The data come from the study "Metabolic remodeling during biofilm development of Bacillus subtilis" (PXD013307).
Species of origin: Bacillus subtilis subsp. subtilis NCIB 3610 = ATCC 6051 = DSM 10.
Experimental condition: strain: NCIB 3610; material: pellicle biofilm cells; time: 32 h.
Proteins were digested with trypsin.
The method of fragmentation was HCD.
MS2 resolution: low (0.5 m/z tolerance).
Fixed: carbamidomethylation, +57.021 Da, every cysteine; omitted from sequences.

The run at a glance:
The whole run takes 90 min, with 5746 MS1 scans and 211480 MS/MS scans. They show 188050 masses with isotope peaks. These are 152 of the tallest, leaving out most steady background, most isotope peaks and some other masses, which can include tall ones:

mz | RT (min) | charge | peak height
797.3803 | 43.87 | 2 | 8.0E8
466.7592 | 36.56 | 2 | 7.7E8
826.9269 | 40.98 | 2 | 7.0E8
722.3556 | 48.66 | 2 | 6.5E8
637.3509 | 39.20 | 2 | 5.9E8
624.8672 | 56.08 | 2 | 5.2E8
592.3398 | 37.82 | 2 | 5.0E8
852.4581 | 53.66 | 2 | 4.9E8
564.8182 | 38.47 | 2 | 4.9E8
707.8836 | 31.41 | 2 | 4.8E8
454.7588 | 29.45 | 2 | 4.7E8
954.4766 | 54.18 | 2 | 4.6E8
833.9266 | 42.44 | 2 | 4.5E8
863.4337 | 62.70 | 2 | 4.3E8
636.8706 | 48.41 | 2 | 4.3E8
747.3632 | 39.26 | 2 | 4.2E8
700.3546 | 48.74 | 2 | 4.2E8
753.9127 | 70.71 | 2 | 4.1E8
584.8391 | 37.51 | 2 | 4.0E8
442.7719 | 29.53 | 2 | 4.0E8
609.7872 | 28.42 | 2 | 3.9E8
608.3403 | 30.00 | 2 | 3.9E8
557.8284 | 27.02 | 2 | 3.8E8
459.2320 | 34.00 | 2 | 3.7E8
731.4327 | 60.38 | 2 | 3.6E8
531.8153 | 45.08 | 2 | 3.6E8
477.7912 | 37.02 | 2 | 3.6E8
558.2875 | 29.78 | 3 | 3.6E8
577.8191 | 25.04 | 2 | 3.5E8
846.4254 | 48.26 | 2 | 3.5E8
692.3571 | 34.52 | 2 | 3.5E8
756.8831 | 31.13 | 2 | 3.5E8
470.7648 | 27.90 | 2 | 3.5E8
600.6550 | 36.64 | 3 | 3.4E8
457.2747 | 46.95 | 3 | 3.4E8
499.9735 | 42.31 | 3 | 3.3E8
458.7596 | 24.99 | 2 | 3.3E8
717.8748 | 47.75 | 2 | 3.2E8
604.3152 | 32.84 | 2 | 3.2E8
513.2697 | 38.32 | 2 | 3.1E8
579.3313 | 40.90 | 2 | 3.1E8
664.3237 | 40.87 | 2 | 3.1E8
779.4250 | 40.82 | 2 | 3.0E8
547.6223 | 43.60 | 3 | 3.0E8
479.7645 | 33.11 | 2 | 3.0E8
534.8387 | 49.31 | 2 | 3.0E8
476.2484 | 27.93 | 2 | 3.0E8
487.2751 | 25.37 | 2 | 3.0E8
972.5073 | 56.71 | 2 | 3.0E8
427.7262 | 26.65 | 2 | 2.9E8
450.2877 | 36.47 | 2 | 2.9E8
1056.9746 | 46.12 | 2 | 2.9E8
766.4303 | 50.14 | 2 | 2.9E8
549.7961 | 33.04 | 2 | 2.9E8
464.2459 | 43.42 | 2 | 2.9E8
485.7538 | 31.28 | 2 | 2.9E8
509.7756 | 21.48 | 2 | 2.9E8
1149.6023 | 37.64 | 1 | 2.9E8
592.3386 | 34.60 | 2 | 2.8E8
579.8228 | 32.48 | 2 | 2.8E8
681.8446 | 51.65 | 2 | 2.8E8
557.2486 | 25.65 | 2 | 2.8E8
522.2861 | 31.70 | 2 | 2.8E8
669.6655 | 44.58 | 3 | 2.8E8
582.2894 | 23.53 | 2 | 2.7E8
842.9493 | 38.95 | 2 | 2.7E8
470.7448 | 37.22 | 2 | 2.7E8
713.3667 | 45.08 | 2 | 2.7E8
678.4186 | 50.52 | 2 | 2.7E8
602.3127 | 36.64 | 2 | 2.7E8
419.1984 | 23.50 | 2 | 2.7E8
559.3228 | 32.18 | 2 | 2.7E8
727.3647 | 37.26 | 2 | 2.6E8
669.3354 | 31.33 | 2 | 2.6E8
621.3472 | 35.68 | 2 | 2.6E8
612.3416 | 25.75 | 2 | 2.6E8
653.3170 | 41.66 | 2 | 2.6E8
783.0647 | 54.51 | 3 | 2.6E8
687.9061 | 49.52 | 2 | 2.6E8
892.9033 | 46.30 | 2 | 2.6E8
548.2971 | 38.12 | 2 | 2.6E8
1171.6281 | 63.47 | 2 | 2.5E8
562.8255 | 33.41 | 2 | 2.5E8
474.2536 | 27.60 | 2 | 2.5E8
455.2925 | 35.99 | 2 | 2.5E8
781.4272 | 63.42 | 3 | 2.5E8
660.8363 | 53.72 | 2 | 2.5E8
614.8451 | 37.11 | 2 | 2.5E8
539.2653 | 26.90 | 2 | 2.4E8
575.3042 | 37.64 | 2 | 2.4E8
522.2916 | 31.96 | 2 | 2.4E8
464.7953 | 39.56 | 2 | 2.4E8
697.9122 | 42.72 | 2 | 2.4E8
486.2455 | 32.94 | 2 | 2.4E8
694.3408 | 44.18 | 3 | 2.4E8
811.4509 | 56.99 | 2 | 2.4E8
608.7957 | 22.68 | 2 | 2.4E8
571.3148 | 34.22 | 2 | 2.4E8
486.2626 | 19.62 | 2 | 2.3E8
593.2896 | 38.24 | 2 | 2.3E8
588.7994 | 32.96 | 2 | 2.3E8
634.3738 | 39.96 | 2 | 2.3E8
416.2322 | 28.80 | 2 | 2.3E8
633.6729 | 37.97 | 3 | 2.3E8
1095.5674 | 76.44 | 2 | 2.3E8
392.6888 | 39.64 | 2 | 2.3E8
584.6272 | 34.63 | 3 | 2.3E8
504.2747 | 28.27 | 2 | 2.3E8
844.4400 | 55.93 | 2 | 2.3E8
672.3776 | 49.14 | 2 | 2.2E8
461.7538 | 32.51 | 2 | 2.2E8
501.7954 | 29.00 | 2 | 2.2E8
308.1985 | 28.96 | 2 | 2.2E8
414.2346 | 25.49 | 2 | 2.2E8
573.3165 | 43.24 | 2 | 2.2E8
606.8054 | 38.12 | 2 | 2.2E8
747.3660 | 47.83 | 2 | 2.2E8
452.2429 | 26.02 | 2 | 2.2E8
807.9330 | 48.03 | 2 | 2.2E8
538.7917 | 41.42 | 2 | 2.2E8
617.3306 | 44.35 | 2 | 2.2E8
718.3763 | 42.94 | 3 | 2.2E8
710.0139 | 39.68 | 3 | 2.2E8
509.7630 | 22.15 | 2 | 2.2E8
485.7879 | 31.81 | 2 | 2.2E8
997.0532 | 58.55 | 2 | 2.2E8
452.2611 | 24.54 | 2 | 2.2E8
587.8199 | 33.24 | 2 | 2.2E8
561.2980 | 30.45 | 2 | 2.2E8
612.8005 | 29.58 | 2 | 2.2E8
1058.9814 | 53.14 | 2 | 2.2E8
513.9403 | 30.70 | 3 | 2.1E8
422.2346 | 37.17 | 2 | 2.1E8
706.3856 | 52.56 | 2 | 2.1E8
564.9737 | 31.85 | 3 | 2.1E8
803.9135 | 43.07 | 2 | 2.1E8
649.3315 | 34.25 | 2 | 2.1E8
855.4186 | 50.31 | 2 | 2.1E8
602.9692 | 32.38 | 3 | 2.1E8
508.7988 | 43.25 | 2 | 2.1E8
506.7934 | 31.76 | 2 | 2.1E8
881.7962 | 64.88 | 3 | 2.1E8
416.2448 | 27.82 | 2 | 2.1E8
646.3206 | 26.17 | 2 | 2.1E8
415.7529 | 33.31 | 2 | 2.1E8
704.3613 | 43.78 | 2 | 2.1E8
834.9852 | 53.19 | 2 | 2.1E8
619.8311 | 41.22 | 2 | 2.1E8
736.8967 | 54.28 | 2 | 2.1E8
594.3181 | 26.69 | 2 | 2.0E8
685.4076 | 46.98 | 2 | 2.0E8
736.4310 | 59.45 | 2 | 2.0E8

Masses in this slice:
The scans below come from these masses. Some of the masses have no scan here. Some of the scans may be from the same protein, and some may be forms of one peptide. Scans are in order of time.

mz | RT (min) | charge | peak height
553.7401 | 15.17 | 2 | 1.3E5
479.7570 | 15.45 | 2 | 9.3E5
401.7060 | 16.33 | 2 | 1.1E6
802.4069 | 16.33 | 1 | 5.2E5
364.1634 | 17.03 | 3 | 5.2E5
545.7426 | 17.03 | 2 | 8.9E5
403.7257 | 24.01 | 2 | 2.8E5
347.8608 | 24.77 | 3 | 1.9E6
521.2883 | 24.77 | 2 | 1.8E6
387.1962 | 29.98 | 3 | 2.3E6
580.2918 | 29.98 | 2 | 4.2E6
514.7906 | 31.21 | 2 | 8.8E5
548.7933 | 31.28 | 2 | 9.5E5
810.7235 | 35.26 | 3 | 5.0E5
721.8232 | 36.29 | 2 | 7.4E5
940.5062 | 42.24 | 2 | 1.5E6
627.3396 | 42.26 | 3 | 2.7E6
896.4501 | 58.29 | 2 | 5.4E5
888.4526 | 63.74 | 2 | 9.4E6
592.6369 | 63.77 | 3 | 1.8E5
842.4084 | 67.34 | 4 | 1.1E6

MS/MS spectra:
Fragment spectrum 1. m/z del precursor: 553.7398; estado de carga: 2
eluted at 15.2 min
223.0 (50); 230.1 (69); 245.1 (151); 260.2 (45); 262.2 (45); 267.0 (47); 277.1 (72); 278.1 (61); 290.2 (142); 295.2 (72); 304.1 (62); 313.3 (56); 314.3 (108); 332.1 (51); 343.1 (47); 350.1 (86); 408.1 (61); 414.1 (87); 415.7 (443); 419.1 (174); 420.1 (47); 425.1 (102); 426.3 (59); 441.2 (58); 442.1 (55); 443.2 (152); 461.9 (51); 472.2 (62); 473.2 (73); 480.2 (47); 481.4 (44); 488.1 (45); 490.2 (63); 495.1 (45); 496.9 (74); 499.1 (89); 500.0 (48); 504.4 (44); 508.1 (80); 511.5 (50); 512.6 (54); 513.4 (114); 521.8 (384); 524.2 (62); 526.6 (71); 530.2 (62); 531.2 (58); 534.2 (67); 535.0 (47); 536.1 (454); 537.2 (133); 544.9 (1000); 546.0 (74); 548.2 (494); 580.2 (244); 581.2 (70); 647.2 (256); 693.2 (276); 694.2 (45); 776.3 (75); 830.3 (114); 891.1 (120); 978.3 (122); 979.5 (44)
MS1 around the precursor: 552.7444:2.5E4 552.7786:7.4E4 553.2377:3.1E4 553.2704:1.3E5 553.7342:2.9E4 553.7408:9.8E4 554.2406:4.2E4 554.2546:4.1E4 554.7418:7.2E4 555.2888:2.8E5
Fragment matches: y2 (262.2), y5 (580.2), y6 (693.2), y7 (830.3), y7^2 (415.7), b2 (277.1), b3 (414.1), y2-NH3 (245.1), a4 (499.1), p-H2O^2 (544.9), y5 isotope (581.2), y6 isotope (694.2)
Assignment: M(ox)EHICGTSR, probability 0.99
From: Putative HMP/thiamine-binding protein YkoF (ykoF, O34911)

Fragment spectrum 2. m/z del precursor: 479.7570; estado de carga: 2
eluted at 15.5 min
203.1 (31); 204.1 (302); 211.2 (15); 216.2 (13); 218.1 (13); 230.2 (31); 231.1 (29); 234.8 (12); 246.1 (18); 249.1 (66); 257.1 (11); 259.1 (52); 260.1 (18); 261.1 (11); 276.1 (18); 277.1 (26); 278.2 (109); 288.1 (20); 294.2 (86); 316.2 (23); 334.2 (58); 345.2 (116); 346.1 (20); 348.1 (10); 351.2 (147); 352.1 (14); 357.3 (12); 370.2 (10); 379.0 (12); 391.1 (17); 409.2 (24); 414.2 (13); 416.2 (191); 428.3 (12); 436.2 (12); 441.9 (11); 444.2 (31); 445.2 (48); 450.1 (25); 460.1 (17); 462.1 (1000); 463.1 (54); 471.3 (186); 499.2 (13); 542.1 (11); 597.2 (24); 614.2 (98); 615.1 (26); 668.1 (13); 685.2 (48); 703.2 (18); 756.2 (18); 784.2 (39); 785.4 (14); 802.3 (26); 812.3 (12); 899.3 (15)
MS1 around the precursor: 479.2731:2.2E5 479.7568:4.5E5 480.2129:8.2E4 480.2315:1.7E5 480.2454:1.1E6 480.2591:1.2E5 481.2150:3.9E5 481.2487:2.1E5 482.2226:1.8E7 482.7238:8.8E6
Fragment matches: y3 (345.2), y7 (802.3), b5 (614.2), b5-NH3 (597.2), b5 isotope (615.1)
Assignment: RVNEDAVR, probability 0.99
From: Putative HMP/thiamine-binding protein YkoF (ykoF, O34911)

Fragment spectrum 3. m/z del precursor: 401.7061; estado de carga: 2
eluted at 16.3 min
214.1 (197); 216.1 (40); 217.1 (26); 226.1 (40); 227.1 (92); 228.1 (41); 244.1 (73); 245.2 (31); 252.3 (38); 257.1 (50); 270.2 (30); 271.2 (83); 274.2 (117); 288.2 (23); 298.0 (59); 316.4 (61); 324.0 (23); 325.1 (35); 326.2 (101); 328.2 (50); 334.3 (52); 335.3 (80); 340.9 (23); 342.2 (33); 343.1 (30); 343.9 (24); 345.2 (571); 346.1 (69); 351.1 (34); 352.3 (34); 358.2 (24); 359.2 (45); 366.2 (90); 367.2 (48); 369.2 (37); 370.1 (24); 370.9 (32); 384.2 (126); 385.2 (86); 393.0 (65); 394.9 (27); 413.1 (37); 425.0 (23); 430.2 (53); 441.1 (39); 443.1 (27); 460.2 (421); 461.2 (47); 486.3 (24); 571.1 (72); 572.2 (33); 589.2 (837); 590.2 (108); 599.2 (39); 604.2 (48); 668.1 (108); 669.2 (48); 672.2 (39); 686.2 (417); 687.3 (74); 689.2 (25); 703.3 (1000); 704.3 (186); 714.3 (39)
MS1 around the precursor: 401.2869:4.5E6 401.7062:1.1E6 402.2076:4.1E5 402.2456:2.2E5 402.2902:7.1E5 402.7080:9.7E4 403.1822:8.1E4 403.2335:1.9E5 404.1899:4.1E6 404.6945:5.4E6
Fragment matches: y2 (274.2), y3 (345.2), y4 (460.2), y5 (589.2), y6 (703.3), b2 (214.1), y2-NH3 (257.1), y3-NH3 (328.2), b3-H2O (325.1), b3-NH3 (326.2), b4-NH3 (441.1), y4 isotope (461.2), y5 isotope (590.2), y6 isotope (704.3)
Assignment: VNEDAVR, probability 0.99
From: Putative HMP/thiamine-binding protein YkoF (ykoF, O34911)

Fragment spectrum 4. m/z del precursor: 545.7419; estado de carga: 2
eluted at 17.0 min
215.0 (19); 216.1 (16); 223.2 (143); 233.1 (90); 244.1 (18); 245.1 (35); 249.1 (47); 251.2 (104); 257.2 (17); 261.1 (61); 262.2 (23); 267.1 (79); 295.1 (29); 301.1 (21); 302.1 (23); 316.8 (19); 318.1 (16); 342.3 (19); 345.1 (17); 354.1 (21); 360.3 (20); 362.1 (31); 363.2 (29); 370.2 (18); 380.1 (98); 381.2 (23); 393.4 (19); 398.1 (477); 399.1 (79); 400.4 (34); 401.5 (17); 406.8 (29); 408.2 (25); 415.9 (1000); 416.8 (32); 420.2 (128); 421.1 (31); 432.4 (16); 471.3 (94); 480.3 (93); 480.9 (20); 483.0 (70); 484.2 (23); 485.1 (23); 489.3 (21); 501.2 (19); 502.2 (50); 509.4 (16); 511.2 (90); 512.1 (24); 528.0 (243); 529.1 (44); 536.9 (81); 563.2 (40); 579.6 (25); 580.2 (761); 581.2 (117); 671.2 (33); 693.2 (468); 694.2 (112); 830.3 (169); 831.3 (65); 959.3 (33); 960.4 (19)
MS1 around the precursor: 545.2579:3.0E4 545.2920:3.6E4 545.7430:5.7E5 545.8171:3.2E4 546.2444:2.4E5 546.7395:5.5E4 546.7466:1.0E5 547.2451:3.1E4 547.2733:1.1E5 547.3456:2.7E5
Compared with scan 1, this peptide measures about 16.00 Da lighter. Shared peaks include that scan's y5, y6, y7 and y7^2. Shifted by that mass: that scan's b2 to 261.1, b3 to 398.1.
Fragment matches: y3 (363.2), y4 (420.2), y5 (580.2), y6 (693.2), y7 (830.3), y7^2 (415.9), y8 (959.3), y8^2 (480.3), b2 (261.1), b3 (398.1), b4 (511.2), b5 (671.2), y2-NH3 (245.1), y5-NH3 (563.2), y8-H2O^2 (471.3), b3-H2O (380.1), a2 (233.1), p-H2O^2 (536.9), b3-H2O isotope (381.2), b3 isotope (399.1), y4 isotope (421.1), b4 isotope (512.1), y5 isotope (581.2), y6 isotope (694.2), y7 isotope (831.3), y8 isotope (960.4)
Assignment: MEHICGTSR, probability 0.99
From: Putative HMP/thiamine-binding protein YkoF (ykoF, O34911)

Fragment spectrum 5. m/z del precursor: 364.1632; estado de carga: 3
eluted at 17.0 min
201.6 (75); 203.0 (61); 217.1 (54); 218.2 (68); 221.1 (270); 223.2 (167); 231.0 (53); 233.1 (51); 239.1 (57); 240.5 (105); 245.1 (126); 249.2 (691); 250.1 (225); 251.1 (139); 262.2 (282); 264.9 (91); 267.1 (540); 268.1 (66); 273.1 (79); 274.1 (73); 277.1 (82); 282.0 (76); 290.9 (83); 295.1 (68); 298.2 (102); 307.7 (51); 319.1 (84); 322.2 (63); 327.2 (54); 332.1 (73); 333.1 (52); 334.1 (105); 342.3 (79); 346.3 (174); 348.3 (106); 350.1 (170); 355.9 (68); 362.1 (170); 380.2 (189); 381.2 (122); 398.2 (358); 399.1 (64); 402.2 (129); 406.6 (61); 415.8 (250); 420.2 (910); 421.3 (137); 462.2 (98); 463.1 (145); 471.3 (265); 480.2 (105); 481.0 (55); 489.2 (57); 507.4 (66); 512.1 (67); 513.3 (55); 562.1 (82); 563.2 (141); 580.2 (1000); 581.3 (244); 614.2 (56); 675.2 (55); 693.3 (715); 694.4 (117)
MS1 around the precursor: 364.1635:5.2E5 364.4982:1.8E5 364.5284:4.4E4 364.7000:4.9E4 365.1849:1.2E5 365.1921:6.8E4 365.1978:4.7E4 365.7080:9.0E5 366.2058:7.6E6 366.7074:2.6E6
The same neutral mass as scan 4, in a different charge state and at about the same time. Shared peaks include that scan's b3, y4, y5, y6, y7^2 and y8^2.
Fragment matches: y2 (262.2), y4 (420.2), y5 (580.2), y5^2 (290.9), y6 (693.3), y7^2 (415.8), y8^2 (480.2), b3 (398.2), y2-NH3 (245.1), y5-NH3 (563.2), b3-H2O (380.2), b3 isotope (399.1), y4 isotope (421.3), y5 isotope (581.3), y6 isotope (694.4)
Assignment: MEHICGTSR, probability 0.99
From: Putative HMP/thiamine-binding protein YkoF (ykoF, O34911)

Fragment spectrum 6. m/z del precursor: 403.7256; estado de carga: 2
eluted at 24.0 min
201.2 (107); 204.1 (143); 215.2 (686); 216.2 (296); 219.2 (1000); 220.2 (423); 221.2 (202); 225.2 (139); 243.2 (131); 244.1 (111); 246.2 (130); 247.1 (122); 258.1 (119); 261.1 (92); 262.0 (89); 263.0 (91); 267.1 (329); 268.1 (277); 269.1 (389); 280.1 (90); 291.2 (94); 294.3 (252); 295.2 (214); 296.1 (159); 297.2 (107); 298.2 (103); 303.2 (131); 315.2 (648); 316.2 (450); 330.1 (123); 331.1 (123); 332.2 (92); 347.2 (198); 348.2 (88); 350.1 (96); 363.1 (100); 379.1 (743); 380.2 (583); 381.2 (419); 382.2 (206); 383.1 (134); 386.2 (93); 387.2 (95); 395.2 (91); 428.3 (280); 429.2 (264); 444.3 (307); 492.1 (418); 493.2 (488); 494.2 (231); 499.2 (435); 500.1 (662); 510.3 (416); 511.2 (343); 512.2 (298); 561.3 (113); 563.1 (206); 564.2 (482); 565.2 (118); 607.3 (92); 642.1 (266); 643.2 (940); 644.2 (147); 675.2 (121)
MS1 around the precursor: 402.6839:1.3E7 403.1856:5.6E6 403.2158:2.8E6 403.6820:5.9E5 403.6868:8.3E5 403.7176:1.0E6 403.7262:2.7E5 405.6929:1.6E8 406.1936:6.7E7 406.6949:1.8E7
Fragment matches: y6 (675.2), b3-NH3 (330.1), y2 or b2 (246.2), y3 or b3 (347.2), y5 or b5 (561.3)
Assignment: MNTLTVK, probability 0.40
From: Ribonuclease HII (rnhB, O31744), if the peptide is right

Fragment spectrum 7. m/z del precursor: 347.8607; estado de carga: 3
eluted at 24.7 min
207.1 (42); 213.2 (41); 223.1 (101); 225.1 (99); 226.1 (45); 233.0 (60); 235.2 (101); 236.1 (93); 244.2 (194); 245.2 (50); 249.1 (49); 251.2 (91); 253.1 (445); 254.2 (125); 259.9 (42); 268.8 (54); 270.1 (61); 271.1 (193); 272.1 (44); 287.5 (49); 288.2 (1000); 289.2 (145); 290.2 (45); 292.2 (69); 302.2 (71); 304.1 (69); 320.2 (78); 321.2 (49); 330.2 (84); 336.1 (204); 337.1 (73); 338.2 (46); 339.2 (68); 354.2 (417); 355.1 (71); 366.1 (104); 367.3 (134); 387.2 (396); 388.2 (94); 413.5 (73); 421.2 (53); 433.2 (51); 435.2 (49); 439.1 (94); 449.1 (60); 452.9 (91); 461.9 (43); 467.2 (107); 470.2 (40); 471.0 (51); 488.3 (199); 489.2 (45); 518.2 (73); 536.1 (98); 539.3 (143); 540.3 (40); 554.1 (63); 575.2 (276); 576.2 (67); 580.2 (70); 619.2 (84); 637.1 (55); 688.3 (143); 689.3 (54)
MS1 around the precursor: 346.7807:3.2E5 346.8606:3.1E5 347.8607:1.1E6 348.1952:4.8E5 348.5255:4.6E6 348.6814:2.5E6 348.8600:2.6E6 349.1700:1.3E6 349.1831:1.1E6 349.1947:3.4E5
Fragment matches: y3 (387.2), y4 (488.3), y5 (575.2), y6 (688.3), b3 (354.2), b4 (467.2), b5 (554.1), y2-NH3 (271.1), b4-H2O^2 (225.1), b5-H2O (536.1), y2 or y5^2 (288.2), b3 isotope (355.1), y3 isotope (388.2), y4 isotope (489.2), y5 isotope (576.2), y6 isotope (689.3)
Assignment: TDHISTVLR, probability 0.99
From: Putative HMP/thiamine-binding protein YkoF (ykoF, O34911)

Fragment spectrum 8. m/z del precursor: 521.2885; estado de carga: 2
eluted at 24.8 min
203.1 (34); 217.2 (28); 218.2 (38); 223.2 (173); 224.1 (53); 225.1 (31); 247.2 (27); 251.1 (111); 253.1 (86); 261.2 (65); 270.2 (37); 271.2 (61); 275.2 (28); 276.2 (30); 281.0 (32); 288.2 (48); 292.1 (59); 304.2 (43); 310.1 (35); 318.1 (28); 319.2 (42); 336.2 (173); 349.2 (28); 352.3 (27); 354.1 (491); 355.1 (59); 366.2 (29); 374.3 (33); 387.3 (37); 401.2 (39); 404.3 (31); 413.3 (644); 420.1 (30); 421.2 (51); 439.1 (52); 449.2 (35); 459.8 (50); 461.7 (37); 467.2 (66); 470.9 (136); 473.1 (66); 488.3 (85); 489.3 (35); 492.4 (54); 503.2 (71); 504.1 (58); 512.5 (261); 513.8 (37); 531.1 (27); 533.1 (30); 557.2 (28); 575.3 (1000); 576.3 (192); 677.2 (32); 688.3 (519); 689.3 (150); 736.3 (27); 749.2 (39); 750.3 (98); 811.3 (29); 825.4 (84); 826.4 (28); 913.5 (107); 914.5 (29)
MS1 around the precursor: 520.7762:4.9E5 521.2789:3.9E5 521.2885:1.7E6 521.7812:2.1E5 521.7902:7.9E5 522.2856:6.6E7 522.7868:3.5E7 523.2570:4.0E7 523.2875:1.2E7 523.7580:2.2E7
Same neutral mass as scan 7, at another charge and at about the same time. Recurring here: scan 7's b3, b4, y3, y4, y5 and y6.
Fragment matches: y2 (288.2), y3 (387.3), y4 (488.3), y5 (575.3), y6 (688.3), y7 (825.4), y7^2 (413.3), y8^2 (470.9), b3 (354.1), b4 (467.2), y2-H2O (270.2), y2-NH3 (271.2), y5-H2O (557.2), b4-H2O (449.2), b7-H2O (736.3), p-H2O^2 (512.5), b3 isotope (355.1), y4 isotope (489.3), y5 isotope (576.3), y6 isotope (689.3), y7 isotope (826.4)
Assignment: TDHISTVLR, probability 0.99
From: Putative HMP/thiamine-binding protein YkoF (ykoF, O34911)

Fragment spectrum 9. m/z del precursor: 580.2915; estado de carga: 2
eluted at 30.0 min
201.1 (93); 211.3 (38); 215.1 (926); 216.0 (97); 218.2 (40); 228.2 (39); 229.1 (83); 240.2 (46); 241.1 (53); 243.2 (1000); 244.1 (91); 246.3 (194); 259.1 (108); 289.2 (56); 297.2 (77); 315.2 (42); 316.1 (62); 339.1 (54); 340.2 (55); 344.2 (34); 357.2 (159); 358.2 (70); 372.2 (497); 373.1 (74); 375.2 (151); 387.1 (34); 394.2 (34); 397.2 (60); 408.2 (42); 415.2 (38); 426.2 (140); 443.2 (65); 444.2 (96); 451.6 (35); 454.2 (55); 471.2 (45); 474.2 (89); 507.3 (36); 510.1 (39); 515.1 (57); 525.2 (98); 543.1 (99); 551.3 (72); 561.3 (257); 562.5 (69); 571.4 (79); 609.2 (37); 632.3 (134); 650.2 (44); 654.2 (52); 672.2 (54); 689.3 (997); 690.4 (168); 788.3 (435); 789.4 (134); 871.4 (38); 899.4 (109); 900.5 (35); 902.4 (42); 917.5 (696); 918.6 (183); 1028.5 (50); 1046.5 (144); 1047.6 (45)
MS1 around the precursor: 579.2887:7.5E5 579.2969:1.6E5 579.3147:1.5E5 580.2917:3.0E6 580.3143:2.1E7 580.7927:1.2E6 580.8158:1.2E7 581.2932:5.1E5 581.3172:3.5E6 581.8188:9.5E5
Fragment matches: y2 (218.2), y3 (289.2), y5 (551.3), y6 (650.2), y7^2 (394.2), y8 (902.4), b5 (510.1), b6 (609.2), b8 (871.4), y2-NH3 (201.1), y4-NH3 (387.1), y6-H2O (632.3), b3-H2O (240.2), p-H2O^2 (571.4)
Assignment: GSIDHVFDAAK, probability 0.90
From: Putative HMP/thiamine-binding protein YkoF (ykoF, O34911)

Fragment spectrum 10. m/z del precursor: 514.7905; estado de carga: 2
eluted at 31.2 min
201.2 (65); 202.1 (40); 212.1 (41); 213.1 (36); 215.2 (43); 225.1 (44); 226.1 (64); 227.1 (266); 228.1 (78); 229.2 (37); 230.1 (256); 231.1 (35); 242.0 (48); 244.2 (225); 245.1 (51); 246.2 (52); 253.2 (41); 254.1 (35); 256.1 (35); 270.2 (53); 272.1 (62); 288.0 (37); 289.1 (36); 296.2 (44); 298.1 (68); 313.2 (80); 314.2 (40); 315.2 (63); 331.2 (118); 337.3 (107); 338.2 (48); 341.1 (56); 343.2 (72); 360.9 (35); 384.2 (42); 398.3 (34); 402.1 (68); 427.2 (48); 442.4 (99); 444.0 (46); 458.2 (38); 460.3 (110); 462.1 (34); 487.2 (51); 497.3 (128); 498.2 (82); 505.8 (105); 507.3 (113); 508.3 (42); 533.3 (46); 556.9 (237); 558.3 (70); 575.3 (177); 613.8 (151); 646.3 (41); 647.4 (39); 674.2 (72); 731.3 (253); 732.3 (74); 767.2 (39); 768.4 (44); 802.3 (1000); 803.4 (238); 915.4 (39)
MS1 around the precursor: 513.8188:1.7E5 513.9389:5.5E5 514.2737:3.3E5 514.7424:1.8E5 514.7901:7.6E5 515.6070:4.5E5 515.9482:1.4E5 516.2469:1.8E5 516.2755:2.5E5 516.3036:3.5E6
Fragment matches: y3 (331.2), y4 (460.3), y5 (575.3), y6 (674.2), y7 (731.3), y8 (802.3), y9 (915.4), b2 (227.1), b3 (298.1), y3-H2O (313.2), y5-NH3 (558.3), b4-H2O (337.3), a3 (270.2), p-H2O^2 (505.8), y7 isotope (732.3), y8 isotope (803.4)
Assignment: LIAGVDEVGR, probability 0.99
From: Ribonuclease HII (rnhB, O31744)

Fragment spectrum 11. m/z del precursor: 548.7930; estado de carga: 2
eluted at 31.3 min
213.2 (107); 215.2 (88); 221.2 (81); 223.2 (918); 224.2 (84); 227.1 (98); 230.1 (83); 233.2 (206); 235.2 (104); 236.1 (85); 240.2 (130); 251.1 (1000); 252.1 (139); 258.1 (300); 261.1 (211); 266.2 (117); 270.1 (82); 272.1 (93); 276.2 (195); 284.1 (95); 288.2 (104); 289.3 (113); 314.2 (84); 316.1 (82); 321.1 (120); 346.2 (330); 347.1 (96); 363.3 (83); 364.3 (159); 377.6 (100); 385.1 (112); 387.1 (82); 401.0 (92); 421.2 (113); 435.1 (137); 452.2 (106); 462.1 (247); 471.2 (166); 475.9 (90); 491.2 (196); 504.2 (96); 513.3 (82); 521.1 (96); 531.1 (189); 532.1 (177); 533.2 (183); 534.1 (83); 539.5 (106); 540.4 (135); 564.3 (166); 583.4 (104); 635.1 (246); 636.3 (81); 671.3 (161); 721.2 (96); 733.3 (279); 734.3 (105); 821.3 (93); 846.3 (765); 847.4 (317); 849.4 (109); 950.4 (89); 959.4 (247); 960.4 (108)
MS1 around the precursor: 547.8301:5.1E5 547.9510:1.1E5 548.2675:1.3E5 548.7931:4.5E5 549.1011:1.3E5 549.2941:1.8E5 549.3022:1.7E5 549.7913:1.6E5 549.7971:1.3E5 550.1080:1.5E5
Fragment matches: y2 (276.2), y3 (462.1), y4 (533.2), y6 (733.3), y7 (846.3), y8 (959.4), b2 (251.1), b3 (364.3), b4 (435.1), b5 (564.3), b6 (635.1), b7 (821.3), b8 (950.4), b2-H2O (233.2), b3-H2O (346.2), a2 (223.2), y4-H2O^2 or y2-H2O (258.1), y4 isotope (534.1), b6 isotope (636.3), y6 isotope (734.3), y7 isotope (847.4), y8 isotope (960.4)
Assignment: HLLAEAWEK, probability 0.99
From: ClpXP adapter protein SpxH (spxH, O31606)

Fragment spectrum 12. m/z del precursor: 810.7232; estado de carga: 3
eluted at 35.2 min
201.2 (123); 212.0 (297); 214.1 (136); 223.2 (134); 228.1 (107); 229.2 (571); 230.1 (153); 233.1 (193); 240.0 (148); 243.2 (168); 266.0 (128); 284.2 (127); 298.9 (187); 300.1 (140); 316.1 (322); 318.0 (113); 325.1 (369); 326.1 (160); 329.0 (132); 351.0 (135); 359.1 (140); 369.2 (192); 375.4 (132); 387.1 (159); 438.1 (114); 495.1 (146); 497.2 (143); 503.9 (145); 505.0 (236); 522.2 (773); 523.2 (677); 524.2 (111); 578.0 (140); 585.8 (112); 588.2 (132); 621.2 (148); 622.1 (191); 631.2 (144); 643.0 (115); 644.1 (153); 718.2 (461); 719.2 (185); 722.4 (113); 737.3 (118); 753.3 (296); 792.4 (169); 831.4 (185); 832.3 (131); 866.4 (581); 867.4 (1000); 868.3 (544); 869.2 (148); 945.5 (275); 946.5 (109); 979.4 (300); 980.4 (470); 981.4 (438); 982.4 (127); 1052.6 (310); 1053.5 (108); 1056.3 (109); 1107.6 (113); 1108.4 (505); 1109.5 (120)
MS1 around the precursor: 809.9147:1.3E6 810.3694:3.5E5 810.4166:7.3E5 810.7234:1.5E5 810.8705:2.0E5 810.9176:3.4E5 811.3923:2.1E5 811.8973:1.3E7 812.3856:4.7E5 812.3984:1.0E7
Fragment matches: y3 (359.1), y6 (631.2), y6^2 (316.1), y7 (718.2), y8 (831.4), y9 (945.5), b5 (588.2), b10^2 (578.0), y7 isotope (719.2), y9 isotope (946.5)
Assignment: MAEQQTNHITMTVNLSANSPSR, probability 0.99
From: Putative HMP/thiamine-binding protein YkoF (ykoF, O34911)

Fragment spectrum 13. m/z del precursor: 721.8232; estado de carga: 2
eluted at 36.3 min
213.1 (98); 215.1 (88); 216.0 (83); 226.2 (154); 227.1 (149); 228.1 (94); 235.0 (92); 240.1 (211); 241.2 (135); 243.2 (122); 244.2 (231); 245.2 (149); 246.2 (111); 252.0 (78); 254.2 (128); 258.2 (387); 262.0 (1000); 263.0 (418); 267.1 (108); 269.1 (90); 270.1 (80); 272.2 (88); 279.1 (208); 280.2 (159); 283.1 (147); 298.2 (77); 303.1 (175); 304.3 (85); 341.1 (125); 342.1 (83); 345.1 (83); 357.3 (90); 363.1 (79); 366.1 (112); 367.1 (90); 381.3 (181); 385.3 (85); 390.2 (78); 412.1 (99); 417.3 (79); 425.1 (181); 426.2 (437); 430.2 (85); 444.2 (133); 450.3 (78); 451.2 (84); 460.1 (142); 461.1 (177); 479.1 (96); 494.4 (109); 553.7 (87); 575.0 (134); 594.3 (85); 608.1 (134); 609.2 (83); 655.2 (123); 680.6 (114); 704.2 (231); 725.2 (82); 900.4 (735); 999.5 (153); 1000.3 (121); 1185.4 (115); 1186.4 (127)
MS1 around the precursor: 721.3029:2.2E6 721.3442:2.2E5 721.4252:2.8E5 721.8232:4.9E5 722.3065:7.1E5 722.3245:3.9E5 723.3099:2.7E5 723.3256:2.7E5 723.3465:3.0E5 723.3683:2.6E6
Fragment matches: y5 (655.2), y7 (900.4), y8 (999.5), y9 (1185.4), b2 (258.2), b3 (444.2), y3-NH3 (450.3), b2-H2O (240.1), b3-H2O (426.2), y8 isotope (1000.3)
Assignment: EQWVNMTSYER, probability 0.99
From: Ribonuclease HII (rnhB, O31744)

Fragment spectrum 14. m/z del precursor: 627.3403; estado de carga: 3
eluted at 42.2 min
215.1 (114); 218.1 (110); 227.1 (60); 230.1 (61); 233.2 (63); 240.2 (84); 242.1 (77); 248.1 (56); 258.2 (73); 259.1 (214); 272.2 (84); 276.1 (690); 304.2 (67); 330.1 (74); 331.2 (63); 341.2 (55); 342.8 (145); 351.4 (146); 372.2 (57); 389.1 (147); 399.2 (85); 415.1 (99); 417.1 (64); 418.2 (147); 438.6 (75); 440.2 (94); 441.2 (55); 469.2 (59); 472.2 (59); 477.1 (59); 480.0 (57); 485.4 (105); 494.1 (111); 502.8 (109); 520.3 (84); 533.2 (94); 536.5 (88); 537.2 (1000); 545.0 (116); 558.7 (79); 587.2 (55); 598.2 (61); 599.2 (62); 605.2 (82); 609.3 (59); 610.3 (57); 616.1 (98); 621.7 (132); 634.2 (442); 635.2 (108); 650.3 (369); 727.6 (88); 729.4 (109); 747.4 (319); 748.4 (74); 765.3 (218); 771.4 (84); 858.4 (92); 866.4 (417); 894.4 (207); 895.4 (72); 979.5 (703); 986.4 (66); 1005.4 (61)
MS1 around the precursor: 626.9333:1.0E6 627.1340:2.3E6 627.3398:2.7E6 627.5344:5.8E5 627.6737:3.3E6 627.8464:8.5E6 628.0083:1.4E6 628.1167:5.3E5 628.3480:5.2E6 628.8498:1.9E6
Fragment matches: y2 (218.1), y4 (418.2), y5 (533.2), y6 (634.2), y7 (747.4), y8 (894.4), b2 (230.1), b6 (729.4), b7 (858.4), b8 (986.4), b8^2 (494.1), y9-H2O^2 (502.8), b3-NH3 (341.2), b4-H2O (469.2), b5-H2O (598.2), b5-NH3 (599.2), p-H2O^3 (621.7), y6 isotope (635.2), y7 isotope (748.4), y8 isotope (895.4)
Assignment: KTKEEIEQFLTDSLAK, probability 0.99
From: Thioredoxin-like protein YtpP (ytpP, O34357)

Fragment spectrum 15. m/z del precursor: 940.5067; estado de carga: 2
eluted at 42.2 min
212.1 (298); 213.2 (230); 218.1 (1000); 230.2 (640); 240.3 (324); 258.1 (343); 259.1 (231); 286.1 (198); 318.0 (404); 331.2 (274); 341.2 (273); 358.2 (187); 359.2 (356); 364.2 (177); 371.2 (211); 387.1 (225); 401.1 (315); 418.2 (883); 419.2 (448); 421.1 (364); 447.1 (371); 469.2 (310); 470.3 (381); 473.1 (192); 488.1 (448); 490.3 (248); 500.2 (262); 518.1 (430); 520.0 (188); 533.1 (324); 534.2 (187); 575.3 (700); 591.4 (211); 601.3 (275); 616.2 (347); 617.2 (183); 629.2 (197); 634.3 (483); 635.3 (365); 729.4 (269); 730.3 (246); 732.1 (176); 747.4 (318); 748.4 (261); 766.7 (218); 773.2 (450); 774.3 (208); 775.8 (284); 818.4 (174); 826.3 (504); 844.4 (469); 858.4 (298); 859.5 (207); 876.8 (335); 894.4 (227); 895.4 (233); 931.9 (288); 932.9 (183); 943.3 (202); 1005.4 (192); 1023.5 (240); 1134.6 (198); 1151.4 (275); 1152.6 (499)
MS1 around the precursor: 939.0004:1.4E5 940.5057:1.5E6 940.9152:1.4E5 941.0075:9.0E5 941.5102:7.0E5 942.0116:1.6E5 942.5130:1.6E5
Same neutral mass as scan 14, at another charge and at about the same time. Recurring here: scan 14's b6, b7, y2, y4, y5, y6, y7 and y8.
Fragment matches: y2 (218.1), y3 (331.2), y4 (418.2), y5 (533.1), y6 (634.3), y7 (747.4), y8 (894.4), y10 (1151.4), b2 (230.2), b3 (358.2), b5 (616.2), b6 (729.4), b7 (858.4), b12^2 (732.1), y10-NH3 (1134.6), b2-H2O (212.1), b3-NH3 (341.2), b4-H2O (469.2), b4-NH3 (470.3), b5 isotope (617.2), b7 isotope (859.5)
Assignment: KTKEEIEQFLTDSLAK, probability 0.99
From: Thioredoxin-like protein YtpP (ytpP, O34357)

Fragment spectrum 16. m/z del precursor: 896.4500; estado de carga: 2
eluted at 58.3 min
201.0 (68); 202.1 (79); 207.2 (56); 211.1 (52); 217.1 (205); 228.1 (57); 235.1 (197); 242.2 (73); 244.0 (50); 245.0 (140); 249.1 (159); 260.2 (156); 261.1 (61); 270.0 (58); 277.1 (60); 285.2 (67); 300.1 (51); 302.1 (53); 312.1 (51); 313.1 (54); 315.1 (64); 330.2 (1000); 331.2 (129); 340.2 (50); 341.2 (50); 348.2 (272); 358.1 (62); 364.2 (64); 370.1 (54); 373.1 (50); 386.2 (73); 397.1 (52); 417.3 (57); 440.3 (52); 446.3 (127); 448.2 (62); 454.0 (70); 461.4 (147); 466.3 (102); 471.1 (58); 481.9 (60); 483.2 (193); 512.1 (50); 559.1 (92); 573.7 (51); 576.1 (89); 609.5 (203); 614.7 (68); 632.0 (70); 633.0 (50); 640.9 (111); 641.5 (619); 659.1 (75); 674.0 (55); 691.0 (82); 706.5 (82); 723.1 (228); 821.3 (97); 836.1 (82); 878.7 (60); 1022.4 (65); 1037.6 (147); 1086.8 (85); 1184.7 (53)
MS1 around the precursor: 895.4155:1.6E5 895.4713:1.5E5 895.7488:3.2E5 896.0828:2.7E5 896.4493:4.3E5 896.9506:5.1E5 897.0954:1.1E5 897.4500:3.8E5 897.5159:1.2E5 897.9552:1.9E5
Fragment matches: y2 (260.2), y4 (446.3), y6 (706.5), y9 (1037.6), y10 (1184.7), y11^2 (641.5), y12^2 (723.1), b2 (235.1), b3 (348.2), y2-H2O (242.2), b2-H2O (217.1), b3-H2O (330.2), a2 (207.2), a4 (483.2)
Assignment: FSLYPM(ox)TDDFISVIK, probability 0.99
From: Putative HMP/thiamine-binding protein YkoF (ykoF, O34911)

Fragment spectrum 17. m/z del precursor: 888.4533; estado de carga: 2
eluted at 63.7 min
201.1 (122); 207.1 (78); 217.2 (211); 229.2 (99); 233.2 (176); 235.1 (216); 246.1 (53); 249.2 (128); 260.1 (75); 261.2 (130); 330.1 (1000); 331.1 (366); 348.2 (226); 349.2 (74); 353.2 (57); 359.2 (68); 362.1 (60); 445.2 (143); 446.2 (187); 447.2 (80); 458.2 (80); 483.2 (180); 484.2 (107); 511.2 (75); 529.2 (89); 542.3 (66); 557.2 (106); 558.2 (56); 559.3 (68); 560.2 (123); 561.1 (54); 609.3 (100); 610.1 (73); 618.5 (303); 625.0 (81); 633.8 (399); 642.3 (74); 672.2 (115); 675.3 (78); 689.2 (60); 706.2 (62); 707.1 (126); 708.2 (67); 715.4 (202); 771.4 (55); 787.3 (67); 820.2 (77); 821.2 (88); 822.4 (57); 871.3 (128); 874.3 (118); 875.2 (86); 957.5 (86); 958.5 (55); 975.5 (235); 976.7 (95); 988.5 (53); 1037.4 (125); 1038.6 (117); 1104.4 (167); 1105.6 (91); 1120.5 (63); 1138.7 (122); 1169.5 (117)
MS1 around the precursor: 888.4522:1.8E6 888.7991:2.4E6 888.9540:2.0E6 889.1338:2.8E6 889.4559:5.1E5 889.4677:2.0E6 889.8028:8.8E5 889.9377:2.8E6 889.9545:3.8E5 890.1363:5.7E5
Compared with scan 16, this peptide measures about 15.99 Da lighter. Recurring here: that scan's b2, b3, y2, y4 and y9. Shifted by that mass, divided by the ion's charge: scan 16's y11^2 to 633.8.
Fragment matches: y2 (260.1), y3 (359.2), y4 (446.2), y5 (559.3), y7 (821.2), y9 (1037.4), y11^2 (633.8), y13^2 (771.4), b2 (235.1), b3 (348.2), b4 (511.2), y5-NH3 (542.3), b2-H2O (217.2), b3-H2O (330.1), a2 (207.1), a4 (483.2)
Assignment: FSLYPMTDDFISVIK, probability 0.99
From: Putative HMP/thiamine-binding protein YkoF (ykoF, O34911)

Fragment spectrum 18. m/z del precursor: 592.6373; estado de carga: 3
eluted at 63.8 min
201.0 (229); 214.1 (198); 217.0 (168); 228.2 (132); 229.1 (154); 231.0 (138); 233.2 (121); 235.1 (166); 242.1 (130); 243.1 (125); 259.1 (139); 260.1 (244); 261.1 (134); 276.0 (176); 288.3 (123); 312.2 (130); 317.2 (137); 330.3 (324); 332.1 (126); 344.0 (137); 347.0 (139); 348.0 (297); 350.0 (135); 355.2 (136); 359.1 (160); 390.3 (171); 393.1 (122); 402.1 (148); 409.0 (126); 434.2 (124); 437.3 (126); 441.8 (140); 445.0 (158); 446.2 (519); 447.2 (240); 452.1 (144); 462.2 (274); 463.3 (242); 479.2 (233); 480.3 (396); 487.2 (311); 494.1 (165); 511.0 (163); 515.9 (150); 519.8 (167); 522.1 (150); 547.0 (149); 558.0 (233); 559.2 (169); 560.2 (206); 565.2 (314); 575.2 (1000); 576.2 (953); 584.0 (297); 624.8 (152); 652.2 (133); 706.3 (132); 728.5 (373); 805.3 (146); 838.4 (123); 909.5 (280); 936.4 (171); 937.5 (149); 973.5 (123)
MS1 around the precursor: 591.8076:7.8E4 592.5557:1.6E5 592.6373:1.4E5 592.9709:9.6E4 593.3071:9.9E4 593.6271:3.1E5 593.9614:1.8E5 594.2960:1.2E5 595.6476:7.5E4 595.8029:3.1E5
The same neutral mass as scan 17, at another charge and at about the same time. Shared peaks include scan 17's b2, b3, y2, y3, y4 and y5.
Fragment matches: y2 (260.1), y3 (359.1), y4 (446.2), y5 (559.2), y6 (706.3), y8 (936.4), b2 (235.1), b3 (348.0), y2-H2O (242.1), b2-H2O (217.0)
Assignment: FSLYPMTDDFISVIK, probability 0.99
From: Putative HMP/thiamine-binding protein YkoF (ykoF, O34911)

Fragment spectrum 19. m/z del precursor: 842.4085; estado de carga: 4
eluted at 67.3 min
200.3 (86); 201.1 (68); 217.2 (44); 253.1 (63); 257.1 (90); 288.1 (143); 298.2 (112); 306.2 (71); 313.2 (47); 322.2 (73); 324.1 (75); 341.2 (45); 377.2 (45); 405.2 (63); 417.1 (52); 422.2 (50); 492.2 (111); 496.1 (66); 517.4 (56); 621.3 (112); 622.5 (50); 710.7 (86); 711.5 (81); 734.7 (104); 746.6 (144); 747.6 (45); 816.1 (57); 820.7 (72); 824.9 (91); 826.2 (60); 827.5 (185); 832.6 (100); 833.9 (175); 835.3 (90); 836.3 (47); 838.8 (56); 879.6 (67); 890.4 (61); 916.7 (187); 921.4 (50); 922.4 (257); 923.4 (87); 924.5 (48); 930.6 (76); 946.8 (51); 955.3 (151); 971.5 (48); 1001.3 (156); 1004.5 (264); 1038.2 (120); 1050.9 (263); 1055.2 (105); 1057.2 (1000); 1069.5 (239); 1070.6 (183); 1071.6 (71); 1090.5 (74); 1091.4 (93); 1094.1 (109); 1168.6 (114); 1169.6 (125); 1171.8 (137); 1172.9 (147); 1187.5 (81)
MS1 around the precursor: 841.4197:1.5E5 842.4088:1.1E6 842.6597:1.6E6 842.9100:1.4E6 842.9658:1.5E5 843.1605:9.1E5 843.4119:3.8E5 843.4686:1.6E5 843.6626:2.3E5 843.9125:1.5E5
Fragment matches: y2 (322.2), y4 (492.2), y5 (621.3), y7 (835.3), y8 (922.4), y9 (1069.5), y10 (1168.6), y13^2 (746.6), y15^2 (832.6), y16^2 (890.4), y21^2 (1171.8), b3 (257.1), b21-NH3^2 or b21-H2O^2 (1091.4), y7 isotope (836.3), y8 isotope (923.4), y9 isotope (1070.6)
Assignment: AQGTFVQGVHYASELDGDAHDVFSTLEAVFR, probability 0.99
From: Putative HMP/thiamine-binding protein YkoF (ykoF, O34911)

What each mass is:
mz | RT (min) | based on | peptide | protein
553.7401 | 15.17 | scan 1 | M(ox)EHICGTSR | ykoF
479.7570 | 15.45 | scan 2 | RVNEDAVR | ykoF
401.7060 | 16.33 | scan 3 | VNEDAVR | ykoF
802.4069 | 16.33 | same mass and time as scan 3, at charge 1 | VNEDAVR | ykoF
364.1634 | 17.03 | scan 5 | MEHICGTSR | ykoF
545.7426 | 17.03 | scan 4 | MEHICGTSR | ykoF
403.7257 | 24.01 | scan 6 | MNTLTVK (only a guess) | rnhB, if the peptide is right
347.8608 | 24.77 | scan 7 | TDHISTVLR | ykoF
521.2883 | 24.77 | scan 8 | TDHISTVLR | ykoF
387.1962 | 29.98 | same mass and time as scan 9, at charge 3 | GSIDHVFDAAK | ykoF
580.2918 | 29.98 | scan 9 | GSIDHVFDAAK | ykoF
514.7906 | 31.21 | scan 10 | LIAGVDEVGR | rnhB
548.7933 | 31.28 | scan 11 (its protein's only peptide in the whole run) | HLLAEAWEK | spxH (rests on one peptide)
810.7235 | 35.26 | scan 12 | MAEQQTNHITMTVNLSANSPSR | ykoF
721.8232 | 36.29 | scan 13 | EQWVNMTSYER | rnhB
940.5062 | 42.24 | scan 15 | KTKEEIEQFLTDSLAK | ytpP
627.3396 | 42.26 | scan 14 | KTKEEIEQFLTDSLAK | ytpP
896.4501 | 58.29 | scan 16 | FSLYPM(ox)TDDFISVIK | ykoF
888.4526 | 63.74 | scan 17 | FSLYPMTDDFISVIK | ykoF
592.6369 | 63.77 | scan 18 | FSLYPMTDDFISVIK | ykoF
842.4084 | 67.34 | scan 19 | AQGTFVQGVHYASELDGDAHDVFSTLEAVFR | ykoF

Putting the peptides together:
- Scans 1, 2, 3, 4, 5, 7, 8, 9, 12, 16, 17, 18 and 19: 8 peptides of Putative HMP/thiamine-binding protein YkoF (ykoF, O34911). These scans cover residues 1-9, 15-29, 44-63, 102-109 and 142-194 of its 200 residues.
- Scans 10 and 13: 2 peptides of Ribonuclease HII (rnhB, O31744). These scans cover residues 54-64 and 73-82 of its 255 residues. Scan 6 may belong here too.